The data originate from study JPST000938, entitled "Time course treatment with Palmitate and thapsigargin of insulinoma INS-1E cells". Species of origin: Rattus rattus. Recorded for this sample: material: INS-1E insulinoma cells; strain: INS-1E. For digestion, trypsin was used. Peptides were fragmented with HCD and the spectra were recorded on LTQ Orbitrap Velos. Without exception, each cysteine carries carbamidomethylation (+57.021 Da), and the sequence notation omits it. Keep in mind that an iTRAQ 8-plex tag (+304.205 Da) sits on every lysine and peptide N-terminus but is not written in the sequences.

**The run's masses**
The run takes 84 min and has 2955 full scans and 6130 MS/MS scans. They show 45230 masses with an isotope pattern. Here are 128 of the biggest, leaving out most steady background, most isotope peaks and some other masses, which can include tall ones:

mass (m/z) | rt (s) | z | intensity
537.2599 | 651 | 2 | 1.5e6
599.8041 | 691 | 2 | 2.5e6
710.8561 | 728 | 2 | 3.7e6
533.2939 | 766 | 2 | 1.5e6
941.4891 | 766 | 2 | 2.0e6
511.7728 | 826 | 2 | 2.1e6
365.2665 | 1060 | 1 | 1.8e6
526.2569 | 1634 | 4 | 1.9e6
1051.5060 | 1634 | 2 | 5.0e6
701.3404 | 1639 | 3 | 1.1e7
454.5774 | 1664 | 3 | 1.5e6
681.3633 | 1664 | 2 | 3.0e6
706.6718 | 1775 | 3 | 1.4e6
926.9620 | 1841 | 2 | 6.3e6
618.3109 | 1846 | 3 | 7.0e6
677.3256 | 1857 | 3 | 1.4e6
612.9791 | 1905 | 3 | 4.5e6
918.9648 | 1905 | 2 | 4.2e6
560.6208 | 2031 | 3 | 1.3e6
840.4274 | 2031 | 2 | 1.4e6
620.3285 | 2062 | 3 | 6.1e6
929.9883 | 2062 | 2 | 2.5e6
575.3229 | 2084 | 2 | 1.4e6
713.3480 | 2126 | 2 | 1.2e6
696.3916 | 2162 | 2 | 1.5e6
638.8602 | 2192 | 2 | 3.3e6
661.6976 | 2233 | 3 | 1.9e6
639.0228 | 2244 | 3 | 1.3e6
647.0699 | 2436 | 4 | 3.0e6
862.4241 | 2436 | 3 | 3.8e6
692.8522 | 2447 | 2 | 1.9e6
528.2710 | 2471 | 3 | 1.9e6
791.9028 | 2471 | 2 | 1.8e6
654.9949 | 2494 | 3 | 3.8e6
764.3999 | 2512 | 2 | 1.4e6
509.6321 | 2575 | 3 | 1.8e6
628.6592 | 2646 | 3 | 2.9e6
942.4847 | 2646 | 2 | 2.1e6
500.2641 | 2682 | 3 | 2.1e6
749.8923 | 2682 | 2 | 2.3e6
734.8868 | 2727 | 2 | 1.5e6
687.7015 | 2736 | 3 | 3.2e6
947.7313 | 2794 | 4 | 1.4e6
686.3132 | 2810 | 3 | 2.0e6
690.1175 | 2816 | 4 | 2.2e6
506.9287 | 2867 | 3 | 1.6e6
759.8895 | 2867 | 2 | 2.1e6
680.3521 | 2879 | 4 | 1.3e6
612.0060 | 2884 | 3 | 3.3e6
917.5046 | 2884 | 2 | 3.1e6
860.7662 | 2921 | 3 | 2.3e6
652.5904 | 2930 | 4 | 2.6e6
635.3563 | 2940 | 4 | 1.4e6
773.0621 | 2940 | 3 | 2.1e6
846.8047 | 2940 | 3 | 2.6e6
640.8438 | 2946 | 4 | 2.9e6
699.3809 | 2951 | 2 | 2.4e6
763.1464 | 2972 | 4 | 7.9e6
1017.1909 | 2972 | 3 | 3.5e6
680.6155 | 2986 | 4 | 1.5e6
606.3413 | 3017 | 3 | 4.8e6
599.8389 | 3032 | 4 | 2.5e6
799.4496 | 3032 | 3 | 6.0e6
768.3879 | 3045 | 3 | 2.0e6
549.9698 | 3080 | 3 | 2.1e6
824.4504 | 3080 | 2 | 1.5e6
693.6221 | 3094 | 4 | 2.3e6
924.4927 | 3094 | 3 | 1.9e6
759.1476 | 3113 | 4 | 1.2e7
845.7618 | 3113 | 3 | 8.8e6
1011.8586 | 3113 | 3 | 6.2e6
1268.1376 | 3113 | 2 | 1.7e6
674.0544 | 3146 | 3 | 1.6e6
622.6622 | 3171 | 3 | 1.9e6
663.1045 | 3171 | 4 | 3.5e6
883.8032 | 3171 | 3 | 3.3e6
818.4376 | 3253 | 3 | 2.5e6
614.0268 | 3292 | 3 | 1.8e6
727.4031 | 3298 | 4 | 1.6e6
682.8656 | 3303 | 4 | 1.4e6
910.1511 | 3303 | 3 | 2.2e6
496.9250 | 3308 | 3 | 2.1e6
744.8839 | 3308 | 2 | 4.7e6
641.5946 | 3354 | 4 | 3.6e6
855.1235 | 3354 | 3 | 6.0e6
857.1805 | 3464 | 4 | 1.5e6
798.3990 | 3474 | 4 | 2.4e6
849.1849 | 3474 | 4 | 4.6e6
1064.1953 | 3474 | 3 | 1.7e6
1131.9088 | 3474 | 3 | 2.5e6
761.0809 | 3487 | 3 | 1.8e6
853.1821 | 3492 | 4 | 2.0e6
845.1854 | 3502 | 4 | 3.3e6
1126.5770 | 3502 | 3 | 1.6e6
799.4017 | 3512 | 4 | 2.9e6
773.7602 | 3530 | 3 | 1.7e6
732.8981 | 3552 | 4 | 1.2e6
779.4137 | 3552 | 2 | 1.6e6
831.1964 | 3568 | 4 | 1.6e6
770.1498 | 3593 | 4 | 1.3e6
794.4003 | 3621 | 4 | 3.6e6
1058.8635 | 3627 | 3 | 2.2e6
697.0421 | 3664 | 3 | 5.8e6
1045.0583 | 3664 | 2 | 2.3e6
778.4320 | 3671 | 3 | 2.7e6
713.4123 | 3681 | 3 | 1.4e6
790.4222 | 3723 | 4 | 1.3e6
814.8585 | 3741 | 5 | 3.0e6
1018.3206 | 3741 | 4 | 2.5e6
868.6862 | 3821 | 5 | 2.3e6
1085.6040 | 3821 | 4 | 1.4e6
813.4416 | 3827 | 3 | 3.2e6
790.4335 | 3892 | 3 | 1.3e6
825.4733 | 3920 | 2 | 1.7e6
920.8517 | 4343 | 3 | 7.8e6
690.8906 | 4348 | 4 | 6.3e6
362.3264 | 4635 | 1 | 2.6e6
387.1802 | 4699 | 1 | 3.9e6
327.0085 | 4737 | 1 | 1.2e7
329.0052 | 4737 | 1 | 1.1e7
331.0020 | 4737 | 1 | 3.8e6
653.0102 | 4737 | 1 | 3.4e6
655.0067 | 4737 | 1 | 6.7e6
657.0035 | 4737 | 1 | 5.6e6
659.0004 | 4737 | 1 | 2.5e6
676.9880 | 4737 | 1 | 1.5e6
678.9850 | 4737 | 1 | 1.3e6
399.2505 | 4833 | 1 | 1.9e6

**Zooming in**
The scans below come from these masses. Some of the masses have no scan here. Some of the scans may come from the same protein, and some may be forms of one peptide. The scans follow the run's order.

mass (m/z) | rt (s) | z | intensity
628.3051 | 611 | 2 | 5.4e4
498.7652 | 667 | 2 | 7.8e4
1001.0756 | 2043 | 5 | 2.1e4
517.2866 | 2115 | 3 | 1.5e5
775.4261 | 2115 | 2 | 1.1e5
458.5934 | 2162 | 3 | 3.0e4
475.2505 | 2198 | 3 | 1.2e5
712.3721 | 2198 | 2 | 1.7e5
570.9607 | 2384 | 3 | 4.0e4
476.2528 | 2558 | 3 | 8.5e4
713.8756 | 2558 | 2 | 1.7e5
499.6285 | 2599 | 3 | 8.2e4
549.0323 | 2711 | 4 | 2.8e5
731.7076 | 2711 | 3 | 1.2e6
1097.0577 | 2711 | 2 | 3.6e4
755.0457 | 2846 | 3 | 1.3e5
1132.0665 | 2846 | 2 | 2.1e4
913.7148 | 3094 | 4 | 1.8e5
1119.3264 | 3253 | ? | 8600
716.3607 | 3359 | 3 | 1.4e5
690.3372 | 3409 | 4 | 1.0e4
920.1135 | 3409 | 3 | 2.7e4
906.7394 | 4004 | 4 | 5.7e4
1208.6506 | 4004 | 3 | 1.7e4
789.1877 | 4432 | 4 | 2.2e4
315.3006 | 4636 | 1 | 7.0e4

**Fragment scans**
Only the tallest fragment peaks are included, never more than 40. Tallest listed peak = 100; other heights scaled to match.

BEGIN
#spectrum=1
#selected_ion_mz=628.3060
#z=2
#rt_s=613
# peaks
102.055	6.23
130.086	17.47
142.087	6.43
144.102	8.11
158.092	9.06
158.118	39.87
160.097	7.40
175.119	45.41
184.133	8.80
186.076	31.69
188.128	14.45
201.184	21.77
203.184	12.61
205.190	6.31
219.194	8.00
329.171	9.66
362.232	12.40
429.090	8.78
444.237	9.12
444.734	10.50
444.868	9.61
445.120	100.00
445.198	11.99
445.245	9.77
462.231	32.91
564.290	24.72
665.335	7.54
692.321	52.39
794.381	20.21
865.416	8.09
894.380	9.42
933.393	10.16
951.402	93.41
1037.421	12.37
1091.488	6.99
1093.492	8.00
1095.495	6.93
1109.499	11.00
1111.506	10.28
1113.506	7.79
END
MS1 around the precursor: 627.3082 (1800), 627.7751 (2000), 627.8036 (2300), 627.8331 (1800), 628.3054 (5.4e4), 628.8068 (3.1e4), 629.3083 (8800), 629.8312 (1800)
Proposed peptide: GSDTEASER, 0.99
From: von Willebrand factor A domain containing 5B2 (Vwa5b2, D4A7U5, Rattus norvegicus)
Explained peaks: 102.055 is imm E, 158.092 is y1-NH3+, 175.119 is y1+, 362.232 is b1+, 445.198 is y4-NH3+, 462.231 is y4+, 564.290 is b3+, 665.335 is b4+, 692.321 is y6+, 794.381 is b5+, 865.416 is b6+, 894.380 is y8+

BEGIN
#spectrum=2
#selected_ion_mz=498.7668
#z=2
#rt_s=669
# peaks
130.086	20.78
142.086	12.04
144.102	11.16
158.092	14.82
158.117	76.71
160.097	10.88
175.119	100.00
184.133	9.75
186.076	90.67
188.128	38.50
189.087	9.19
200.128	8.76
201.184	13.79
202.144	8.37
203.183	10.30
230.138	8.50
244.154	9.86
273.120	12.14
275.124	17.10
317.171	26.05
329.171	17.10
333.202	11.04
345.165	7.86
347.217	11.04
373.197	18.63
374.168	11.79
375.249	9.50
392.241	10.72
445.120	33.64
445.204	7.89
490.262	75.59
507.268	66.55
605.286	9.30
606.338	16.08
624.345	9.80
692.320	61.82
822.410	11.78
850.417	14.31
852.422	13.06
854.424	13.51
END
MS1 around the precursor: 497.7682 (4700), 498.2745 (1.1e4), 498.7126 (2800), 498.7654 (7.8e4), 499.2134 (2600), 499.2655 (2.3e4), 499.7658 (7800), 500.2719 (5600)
Proposed peptide: no peptide assigned

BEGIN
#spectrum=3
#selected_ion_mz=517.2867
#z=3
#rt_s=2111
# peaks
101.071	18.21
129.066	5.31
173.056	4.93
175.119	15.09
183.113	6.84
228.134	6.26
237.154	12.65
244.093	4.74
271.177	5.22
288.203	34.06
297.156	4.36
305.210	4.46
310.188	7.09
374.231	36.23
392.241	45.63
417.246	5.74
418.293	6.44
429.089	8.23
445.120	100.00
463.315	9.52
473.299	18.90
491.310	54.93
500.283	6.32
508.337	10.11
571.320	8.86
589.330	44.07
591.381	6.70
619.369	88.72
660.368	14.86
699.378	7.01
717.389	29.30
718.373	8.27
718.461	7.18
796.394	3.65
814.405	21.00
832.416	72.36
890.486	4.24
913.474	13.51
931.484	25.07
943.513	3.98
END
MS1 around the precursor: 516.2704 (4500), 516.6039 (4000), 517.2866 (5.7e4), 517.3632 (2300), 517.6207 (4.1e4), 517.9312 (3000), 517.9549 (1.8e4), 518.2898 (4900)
Proposed peptide: SVQVN[Deamidated]GAATELR, 0.99
From: La ribonucleoprotein 4B (Larp4b, A0A0G2K4I2, Rattus norvegicus)
Explained peaks: 101.071 is imm Q, 129.066 is int. GA, 173.056 is int. N[Deamidated]G, 175.119 is y1+, 228.134 is int. VQ, 244.093 is int. N[Deamidated]GA, 271.177 is y2-NH3+, 288.203 is y2+, 305.210 is whole tag, 392.241 is b1+, 417.246 is y3+, 463.315 is a2+, 473.299 is b2-H2O+, 491.310 is b2+, 500.283 is y4-H2O+, 571.320 is y5-H2O+, 589.330 is y5+, 591.381 is a3+, 619.369 is b3+, 660.368 is y6+, 699.378 is y7-H2O+, 717.389 is y7+, 814.405 is y8-H2O+, 832.416 is y8+, 890.486 is b6+, 913.474 is y9-H2O+, 931.484 is y9+, 943.513 is b7-H2O+

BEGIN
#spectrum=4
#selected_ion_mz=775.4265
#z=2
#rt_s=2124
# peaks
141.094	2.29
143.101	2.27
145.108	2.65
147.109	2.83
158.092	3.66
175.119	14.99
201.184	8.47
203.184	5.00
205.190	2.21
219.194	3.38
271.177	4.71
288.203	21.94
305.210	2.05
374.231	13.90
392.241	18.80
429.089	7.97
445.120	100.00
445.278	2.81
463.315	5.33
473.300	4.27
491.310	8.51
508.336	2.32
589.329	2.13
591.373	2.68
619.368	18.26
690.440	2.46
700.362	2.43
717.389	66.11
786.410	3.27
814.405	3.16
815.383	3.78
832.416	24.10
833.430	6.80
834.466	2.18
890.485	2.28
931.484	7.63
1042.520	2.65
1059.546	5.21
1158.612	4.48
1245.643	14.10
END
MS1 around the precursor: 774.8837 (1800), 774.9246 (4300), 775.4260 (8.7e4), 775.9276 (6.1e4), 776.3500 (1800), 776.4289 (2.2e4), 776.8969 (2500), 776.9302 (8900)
Same neutral mass as scan 3, at another charge and at about the same time. Recurring here: that scan's b3+, b6+, y1+, y2+, y5+, y7+, y8+ and y9+.
Proposed peptide: SVQVN[Deamidated]GAATELR, 0.99
From: La ribonucleoprotein 4B (Larp4b, A0A0G2K4I2, Rattus norvegicus)
Explained peaks: 158.092 is y1-NH3+, 175.119 is y1+, 271.177 is y2-NH3+, 288.203 is y2+, 305.210 is whole tag, 392.241 is b1+, 463.315 is a2+, 473.300 is b2-H2O+, 491.310 is b2+, 589.329 is y5+, 591.373 is a3+, 619.368 is b3+, 700.362 is y7-NH3+, 717.389 is y7+, 814.405 is y8-H2O+, 815.383 is y8-NH3+, 832.416 is y8+, 833.430 is y8+ isotope, 890.485 is b6+, 931.484 is y9+, 1042.520 is y10-NH3+, 1059.546 is y10+, 1158.612 is y11+

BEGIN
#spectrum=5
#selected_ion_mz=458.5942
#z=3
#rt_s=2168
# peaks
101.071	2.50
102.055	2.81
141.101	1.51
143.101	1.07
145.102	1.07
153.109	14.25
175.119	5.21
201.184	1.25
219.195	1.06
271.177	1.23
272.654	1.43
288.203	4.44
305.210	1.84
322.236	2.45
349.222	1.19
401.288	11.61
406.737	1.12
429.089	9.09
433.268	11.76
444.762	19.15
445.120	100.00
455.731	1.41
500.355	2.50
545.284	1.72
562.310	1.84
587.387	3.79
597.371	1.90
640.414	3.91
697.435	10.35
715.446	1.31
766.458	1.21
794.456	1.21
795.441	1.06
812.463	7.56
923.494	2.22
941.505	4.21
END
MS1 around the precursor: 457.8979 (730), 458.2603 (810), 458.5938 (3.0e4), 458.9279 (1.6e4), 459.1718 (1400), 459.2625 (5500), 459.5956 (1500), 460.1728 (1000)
Proposed peptide: no peptide assigned

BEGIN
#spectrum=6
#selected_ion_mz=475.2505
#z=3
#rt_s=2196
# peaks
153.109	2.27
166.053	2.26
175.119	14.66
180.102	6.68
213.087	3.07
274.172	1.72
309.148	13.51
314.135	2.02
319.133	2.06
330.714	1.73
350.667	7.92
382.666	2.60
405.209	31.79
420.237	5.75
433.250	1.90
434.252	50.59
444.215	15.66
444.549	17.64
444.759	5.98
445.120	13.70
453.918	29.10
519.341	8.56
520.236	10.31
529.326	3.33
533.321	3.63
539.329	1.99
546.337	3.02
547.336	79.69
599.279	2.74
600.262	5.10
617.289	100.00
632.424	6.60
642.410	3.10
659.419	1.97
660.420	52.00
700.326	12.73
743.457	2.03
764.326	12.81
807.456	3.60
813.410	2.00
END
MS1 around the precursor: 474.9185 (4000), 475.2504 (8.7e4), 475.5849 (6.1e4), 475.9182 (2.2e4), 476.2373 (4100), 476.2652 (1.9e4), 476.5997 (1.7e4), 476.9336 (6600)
Proposed peptide: ELLM[Oxidation]PDTER, 0.99
From: Importin 4 (Predicted), isoform CRA_b (Ipo4, A6KH24, Rattus norvegicus)
Explained peaks: 175.119 is y1+, 213.087 is int. PD, 309.148 is y5++, 314.135 is int. PDT, 350.667 is y6-CH4SO++, 382.666 is y6++, 405.209 is y3+, 434.252 is b1+, 453.918 is parent-CH4SO+++, 519.341 is a2+, 520.236 is y4+, 529.326 is b2-H2O+, 547.336 is b2+, 599.279 is y5-H2O+, 600.262 is y5-NH3+, 617.289 is y5+, 632.424 is a3+, 642.410 is b3-H2O+, 660.420 is b3+, 700.326 is y6-CH4SO+, 743.457 is b4-CH4SO+, 764.326 is y6+, 807.456 is b4+, 813.410 is y7-CH4SO+

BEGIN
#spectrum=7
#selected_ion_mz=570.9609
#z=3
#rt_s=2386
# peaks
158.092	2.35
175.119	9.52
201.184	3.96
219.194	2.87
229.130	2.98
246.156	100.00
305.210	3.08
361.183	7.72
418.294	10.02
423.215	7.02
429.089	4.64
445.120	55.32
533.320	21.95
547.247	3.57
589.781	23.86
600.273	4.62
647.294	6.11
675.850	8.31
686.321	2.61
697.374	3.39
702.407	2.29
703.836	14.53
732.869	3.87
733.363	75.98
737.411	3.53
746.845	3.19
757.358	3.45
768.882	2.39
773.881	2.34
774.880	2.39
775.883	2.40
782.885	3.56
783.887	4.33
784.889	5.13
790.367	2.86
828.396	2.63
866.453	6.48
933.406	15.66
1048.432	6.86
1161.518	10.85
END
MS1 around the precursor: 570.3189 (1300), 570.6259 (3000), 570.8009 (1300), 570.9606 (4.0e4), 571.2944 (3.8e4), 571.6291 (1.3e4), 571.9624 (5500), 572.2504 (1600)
Proposed peptide: IDFGEAARADDAR, 0.99
From: Guanine nucleotide-binding protein G(i) subunit alpha-3 (Gnai3, P08753, Rattus norvegicus)
Explained peaks: 158.092 is y1-NH3+, 175.119 is y1+, 229.130 is y2-NH3+, 246.156 is y2+, 305.210 is whole tag, 361.183 is y3+, 418.294 is b1+, 423.215 is y8++, 533.320 is b2+, 547.247 is y5+, 589.781 is y11++, 647.294 is y12++, 675.850 is b10++, 686.321 is y6-NH3+, 733.363 is b11++, 737.411 is b4+, 757.358 is y7-NH3+, 768.882 is b12++, 828.396 is y8-NH3+, 866.453 is b5+, 1161.518 is y11-NH3+

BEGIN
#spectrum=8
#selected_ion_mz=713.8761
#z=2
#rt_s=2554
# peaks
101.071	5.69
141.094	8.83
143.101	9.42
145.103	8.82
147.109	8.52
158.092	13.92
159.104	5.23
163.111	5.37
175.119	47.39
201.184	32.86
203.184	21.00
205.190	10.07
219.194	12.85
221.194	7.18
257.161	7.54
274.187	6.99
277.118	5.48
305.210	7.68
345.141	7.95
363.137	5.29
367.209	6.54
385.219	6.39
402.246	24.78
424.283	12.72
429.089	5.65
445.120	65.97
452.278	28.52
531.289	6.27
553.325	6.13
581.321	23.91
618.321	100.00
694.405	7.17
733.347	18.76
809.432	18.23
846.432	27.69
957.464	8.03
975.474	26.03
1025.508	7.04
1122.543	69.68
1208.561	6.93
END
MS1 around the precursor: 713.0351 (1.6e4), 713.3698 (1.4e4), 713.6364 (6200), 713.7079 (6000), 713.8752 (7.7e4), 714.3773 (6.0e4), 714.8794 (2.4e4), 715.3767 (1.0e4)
Proposed peptide: FELDSEQVR, 0.99
From: N-alpha-acetyltransferase 35, NatC auxiliary subunit (Naa35, Q6DKG0, Rattus norvegicus)
Explained peaks: 101.071 is imm Q, 158.092 is y1-NH3+, 175.119 is y1+, 257.161 is y2-NH3+, 274.187 is y2+, 305.210 is whole tag, 345.141 is int. SEQ, 385.219 is y3-NH3+, 402.246 is y3+, 424.283 is a1+, 452.278 is b1+, 531.289 is y4+, 553.325 is a2+, 581.321 is b2+, 618.321 is y5+, 694.405 is b3+, 733.347 is y6+, 809.432 is b4+, 846.432 is y7+, 957.464 is y8-H2O+, 975.474 is y8+, 1025.508 is b6+

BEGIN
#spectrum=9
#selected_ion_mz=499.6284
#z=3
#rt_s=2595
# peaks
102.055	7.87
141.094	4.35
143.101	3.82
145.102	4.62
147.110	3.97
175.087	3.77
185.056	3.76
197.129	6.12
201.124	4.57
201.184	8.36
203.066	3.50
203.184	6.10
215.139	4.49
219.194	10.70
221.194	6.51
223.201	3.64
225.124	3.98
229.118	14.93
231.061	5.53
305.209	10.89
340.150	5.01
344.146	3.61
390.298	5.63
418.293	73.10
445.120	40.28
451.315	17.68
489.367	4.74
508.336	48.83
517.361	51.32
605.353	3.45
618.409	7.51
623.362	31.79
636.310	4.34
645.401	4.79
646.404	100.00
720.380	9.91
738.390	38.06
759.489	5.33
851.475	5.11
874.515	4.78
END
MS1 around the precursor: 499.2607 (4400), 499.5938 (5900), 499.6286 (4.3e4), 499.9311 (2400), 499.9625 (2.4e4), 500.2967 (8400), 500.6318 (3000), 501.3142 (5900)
Proposed peptide: LVEIDN[Deamidated]GK, 0.99
From: Prelamin-A/C (Lmna, P48679, Rattus norvegicus)
Explained peaks: 102.055 is imm E, 201.124 is int. VE-CO, 203.066 is int. DN[Deamidated]-CO, 229.118 is int. VE, 231.061 is int. DN[Deamidated], 305.209 is whole tag, 344.146 is int. IDN[Deamidated], 390.298 is a1+, 418.293 is b1+, 451.315 is y1+, 489.367 is a2+, 508.336 is y2+, 517.361 is b2+, 605.353 is y3-H2O+, 618.409 is a3+, 623.362 is y3+, 646.404 is b3+, 720.380 is y4-H2O+, 738.390 is y4+, 759.489 is b4+, 851.475 is y5+, 874.515 is b5+

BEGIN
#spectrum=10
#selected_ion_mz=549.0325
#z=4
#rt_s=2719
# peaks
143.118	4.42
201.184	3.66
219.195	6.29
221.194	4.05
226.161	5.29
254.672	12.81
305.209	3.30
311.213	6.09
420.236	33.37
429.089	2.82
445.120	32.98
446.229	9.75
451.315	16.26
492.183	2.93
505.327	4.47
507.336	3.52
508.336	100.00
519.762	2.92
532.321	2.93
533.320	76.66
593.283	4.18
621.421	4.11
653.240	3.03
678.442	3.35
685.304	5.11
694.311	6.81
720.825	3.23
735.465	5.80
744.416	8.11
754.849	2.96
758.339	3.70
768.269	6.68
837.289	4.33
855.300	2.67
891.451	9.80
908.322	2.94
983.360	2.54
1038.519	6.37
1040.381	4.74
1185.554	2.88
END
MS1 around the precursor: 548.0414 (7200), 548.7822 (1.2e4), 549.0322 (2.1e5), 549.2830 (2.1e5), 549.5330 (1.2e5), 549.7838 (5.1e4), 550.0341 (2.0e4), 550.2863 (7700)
Proposed peptide: DIPNM[Oxidation]FM[Oxidation]DSAGGLGK, 0.99
From: Erlin-2 (Erlin2, B5DEH2, Rattus norvegicus)
Explained peaks: 226.161 is y1++, 254.672 is y2++, 305.209 is whole tag, 311.213 is y3++, 420.236 is b1+, 451.315 is y1+, 505.327 is a2+, 508.336 is y2+, 533.320 is b2+, 621.421 is y3+, 653.240 is int. PNM[Oxidation]FM[Oxidation], 678.442 is y4+, 735.465 is y5+, 744.416 is b4+, 768.269 is int. PNM[Oxidation]FM[Oxidation]D, 891.451 is b5+, 1038.519 is b6+, 1185.554 is b7+

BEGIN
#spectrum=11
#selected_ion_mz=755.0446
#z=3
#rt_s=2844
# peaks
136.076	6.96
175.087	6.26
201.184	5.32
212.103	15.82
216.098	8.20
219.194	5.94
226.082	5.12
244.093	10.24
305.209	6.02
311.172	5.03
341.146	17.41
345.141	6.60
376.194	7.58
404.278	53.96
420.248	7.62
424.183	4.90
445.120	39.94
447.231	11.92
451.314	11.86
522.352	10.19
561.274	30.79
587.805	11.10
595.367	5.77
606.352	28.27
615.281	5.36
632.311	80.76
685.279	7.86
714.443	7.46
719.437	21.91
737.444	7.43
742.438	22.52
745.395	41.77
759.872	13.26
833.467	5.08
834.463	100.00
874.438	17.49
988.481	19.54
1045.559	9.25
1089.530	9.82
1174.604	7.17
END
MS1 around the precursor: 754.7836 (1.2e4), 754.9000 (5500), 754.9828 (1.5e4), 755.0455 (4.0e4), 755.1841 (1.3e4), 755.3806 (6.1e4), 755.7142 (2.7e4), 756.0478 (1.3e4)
Proposed peptide: VW[Oxidation]LDPNETNEIANANSR, 0.90
From: Large ribosomal subunit protein eL19 (Rpl19, P84100, Rattus norvegicus)
Explained peaks: 212.103 is int. PN, 216.098 is int. TN, 226.082 is int. NE-H2O, 244.093 is int. NE, 305.209 is whole tag, 341.146 is int. PNE, 345.141 is int. NET, 376.194 is y3+, 404.278 is b1+, 447.231 is y4+, 561.274 is y5+, 606.352 is b2+, 615.281 is y6-NH3+, 632.311 is y6+, 685.279 is int. PNETNE, 719.437 is b3+, 745.395 is y7+, 834.463 is b4+, 874.438 is y8+, 988.481 is y9+, 1045.559 is b6+, 1089.530 is y10+, 1174.604 is b7+

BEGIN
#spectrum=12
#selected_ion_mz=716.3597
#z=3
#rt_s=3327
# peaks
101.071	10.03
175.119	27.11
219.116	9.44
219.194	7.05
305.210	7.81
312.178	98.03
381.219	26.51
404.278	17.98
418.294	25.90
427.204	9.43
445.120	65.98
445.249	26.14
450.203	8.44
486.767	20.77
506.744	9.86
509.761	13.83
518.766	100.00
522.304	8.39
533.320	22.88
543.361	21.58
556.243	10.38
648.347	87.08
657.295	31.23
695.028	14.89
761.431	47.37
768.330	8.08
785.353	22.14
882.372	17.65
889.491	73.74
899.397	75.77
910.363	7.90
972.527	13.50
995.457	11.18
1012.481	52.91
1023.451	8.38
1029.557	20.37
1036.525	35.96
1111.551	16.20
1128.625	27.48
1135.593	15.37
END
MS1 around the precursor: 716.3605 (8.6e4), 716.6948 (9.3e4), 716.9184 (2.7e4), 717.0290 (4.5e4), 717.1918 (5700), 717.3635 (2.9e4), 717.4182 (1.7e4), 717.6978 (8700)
Proposed peptide: IDDLQM[Oxidation]VLNQTEDHR, 0.99
From: V-type proton ATPase subunit a (Atp6v0a1, Q2I6B4, Rattus norvegicus)
Explained peaks: 101.071 is imm Q, 175.119 is y1+, 305.210 is whole tag, 312.178 is y2+, 418.294 is b1+, 427.204 is y3+, 450.203 is y7++, 506.744 is y8++, 533.320 is b2+, 556.243 is y4+, 648.347 is b3+, 657.295 is y5+, 695.028 is parent-CH4SO+++, 761.431 is b4+, 768.330 is y6-NH3+, 785.353 is y6+, 882.372 is y7-NH3+, 889.491 is b5+, 899.397 is y7+, 972.527 is b6-CH4SO+, 995.457 is y8-NH3+, 1012.481 is y8+, 1036.525 is b6+, 1111.551 is y9+, 1135.593 is b7+

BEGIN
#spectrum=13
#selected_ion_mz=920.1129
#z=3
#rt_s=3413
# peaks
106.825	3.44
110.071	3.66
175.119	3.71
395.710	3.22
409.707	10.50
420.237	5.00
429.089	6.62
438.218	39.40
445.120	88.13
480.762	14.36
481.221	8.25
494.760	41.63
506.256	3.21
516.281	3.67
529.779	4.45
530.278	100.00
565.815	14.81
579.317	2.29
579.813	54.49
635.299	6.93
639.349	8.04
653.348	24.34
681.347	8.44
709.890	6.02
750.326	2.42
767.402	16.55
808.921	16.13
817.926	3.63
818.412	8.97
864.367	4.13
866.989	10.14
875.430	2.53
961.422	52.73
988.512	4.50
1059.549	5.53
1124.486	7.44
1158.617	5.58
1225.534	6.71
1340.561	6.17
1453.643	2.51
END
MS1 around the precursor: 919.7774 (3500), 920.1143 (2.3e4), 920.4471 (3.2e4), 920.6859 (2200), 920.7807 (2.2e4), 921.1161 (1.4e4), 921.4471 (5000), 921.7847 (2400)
Proposed peptide: DNFHGLAVFLDTYPNDETTER, 0.99
From: Lman2 protein (Lman2, B0BNG3, Rattus norvegicus)
Explained peaks: 110.071 is imm H, 175.119 is y1+, 409.707 is b4++, 420.237 is b1+, 438.218 is b5++, 494.760 is b6++, 506.256 is y4+, 530.278 is b7++, 579.813 is b8++, 635.299 is y5+, 653.348 is b9++, 681.347 is b3+, 709.890 is b10++, 750.326 is y6+, 767.402 is b11++, 808.921 is b12-H2O++, 817.926 is b12++, 818.412 is b4+, 864.367 is y7+, 875.430 is b5+, 961.422 is y8+, 988.512 is b6+, 1059.549 is b7+, 1124.486 is y9+, 1158.617 is b8+, 1225.534 is y10+, 1340.561 is y11+, 1453.643 is y12+

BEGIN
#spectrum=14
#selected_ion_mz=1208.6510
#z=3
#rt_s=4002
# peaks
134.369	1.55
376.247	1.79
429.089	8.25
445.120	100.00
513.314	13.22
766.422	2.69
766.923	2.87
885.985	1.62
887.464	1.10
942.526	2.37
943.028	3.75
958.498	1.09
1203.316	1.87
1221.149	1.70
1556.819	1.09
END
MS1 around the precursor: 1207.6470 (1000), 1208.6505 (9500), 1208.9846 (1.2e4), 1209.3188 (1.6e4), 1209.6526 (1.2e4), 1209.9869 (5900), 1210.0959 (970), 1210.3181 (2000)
Proposed peptide: ATEQLQTALRDPAALPALCDLLASATDPQIR, 0.60; something else, 0.40
From: Importin 4 (Predicted), isoform CRA_b (Ipo4, A6KH24, Rattus norvegicus), if the peptide is right
Explained peaks: 376.247 is b1+, 513.314 is y4+, 766.422 is b11++, 766.923 is b11++ isotope, 885.985 is b14++, 887.464 is y8+, 942.526 is b15++, 943.028 is b15++ isotope, 958.498 is y9+

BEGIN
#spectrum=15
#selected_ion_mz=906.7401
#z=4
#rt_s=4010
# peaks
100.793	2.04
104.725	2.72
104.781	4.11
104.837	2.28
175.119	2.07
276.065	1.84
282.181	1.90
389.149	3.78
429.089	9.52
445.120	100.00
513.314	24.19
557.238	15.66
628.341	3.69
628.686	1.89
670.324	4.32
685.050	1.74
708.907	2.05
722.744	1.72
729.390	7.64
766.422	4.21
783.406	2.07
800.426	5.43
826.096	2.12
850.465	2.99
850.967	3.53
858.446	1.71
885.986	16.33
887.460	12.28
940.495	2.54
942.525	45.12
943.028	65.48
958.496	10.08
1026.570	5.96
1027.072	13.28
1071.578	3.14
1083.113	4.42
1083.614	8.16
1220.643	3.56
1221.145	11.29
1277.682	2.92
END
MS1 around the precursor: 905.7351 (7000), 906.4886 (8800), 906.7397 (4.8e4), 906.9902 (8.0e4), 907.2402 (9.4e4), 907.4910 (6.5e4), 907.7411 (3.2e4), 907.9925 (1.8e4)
Proposed peptide: ATEQLQTALRDPAALPALCDLLASATDPQIR, 0.99
From: Importin 4 (Predicted), isoform CRA_b (Ipo4, A6KH24, Rattus norvegicus)
Explained peaks: 175.119 is y1+, 282.181 is int. ALP, 389.149 is int. LCD, 513.314 is y4+, 557.238 is int. PALCD, 628.341 is y5+, 670.324 is int. PALCDL, 708.907 is b10++, 729.390 is y6+, 766.422 is b11++, 783.406 is y7-NH3+, 800.426 is y7+, 850.465 is b13++, 850.967 is b13++ isotope, 885.986 is b14++, 887.460 is y8+, 942.525 is b15++, 943.028 is b15++ isotope, 958.496 is y9+, 1026.570 is b17++, 1027.072 is b17++ isotope, 1071.578 is y10+, 1083.113 is b18++, 1083.614 is b18++ isotope, 1220.643 is b20++

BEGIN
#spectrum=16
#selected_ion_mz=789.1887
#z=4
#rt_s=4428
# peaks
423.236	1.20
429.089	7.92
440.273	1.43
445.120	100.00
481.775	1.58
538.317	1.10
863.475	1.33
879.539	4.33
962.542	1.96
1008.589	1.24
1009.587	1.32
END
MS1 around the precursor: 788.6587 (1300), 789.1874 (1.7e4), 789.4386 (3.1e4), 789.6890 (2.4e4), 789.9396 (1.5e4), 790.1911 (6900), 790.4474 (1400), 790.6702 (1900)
Proposed peptide: SELASAVLEAVENNTLSIEPVGLQPIR, 0.60; something else, 0.40
From: Rab-3A-interacting protein (Rab3ip, Q62739, Rattus norvegicus), if the peptide is right
Explained peaks: 440.273 is y8++, 863.475 is b6+, 879.539 is y8+, 962.542 is b7+, 1008.589 is y9+, 1009.587 is y9+ isotope

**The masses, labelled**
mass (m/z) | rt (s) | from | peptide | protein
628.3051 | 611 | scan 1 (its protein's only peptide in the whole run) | GSDTEASER | Vwa5b2 (rests on one peptide)
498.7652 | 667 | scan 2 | not assigned | -
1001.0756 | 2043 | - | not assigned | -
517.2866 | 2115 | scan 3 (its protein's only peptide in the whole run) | SVQVN[Deamidated]GAATELR | Larp4b (rests on one peptide)
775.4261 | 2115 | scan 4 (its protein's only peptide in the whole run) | SVQVN[Deamidated]GAATELR | Larp4b (rests on one peptide)
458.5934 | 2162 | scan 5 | not assigned | -
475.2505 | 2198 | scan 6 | ELLM[Oxidation]PDTER | Ipo4
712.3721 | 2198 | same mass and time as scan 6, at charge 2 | ELLM[Oxidation]PDTER | Ipo4
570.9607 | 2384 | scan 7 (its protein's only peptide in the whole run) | IDFGEAARADDAR | Gnai3 (rests on one peptide)
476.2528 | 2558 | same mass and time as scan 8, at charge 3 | FELDSEQVR | Naa35
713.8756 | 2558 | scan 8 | FELDSEQVR | Naa35
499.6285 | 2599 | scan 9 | LVEIDN[Deamidated]GK | Lmna
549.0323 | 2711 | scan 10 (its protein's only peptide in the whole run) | DIPNM[Oxidation]FM[Oxidation]DSAGGLGK | Erlin2 (rests on one peptide)
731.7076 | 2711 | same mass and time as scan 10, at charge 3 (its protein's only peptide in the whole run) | DIPNM[Oxidation]FM[Oxidation]DSAGGLGK | Erlin2 (rests on one peptide)
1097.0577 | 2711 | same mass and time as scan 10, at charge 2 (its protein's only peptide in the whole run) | DIPNM[Oxidation]FM[Oxidation]DSAGGLGK | Erlin2 (rests on one peptide)
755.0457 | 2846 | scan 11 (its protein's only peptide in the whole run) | VW[Oxidation]LDPNETNEIANANSR | Rpl19 (rests on one peptide)
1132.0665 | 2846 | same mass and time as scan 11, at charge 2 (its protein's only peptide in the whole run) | VW[Oxidation]LDPNETNEIANANSR | Rpl19 (rests on one peptide)
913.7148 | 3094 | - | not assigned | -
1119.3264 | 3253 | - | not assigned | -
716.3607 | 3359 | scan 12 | IDDLQM[Oxidation]VLNQTEDHR | Atp6v0a1
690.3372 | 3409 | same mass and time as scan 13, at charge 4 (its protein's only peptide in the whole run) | DNFHGLAVFLDTYPNDETTER | Lman2 (rests on one peptide)
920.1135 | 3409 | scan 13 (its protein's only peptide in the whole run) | DNFHGLAVFLDTYPNDETTER | Lman2 (rests on one peptide)
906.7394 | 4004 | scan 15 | ATEQLQTALRDPAALPALCDLLASATDPQIR | Ipo4
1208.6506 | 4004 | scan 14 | ATEQLQTALRDPAALPALCDLLASATDPQIR (uncertain) | Ipo4, if the peptide is right
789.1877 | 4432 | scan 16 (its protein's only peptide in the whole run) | SELASAVLEAVENNTLSIEPVGLQPIR (uncertain) | Rab3ip, if the peptide is right (rests on one peptide)
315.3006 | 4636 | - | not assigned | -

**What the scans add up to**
- Scans 6 and 15: 2 peptides of Importin 4 (Predicted), isoform CRA_b (Ipo4, A6KH24, Rattus norvegicus). These scans cover residues 12-20 and 24-54 of its 1081 residues. Scan 14 may belong here too.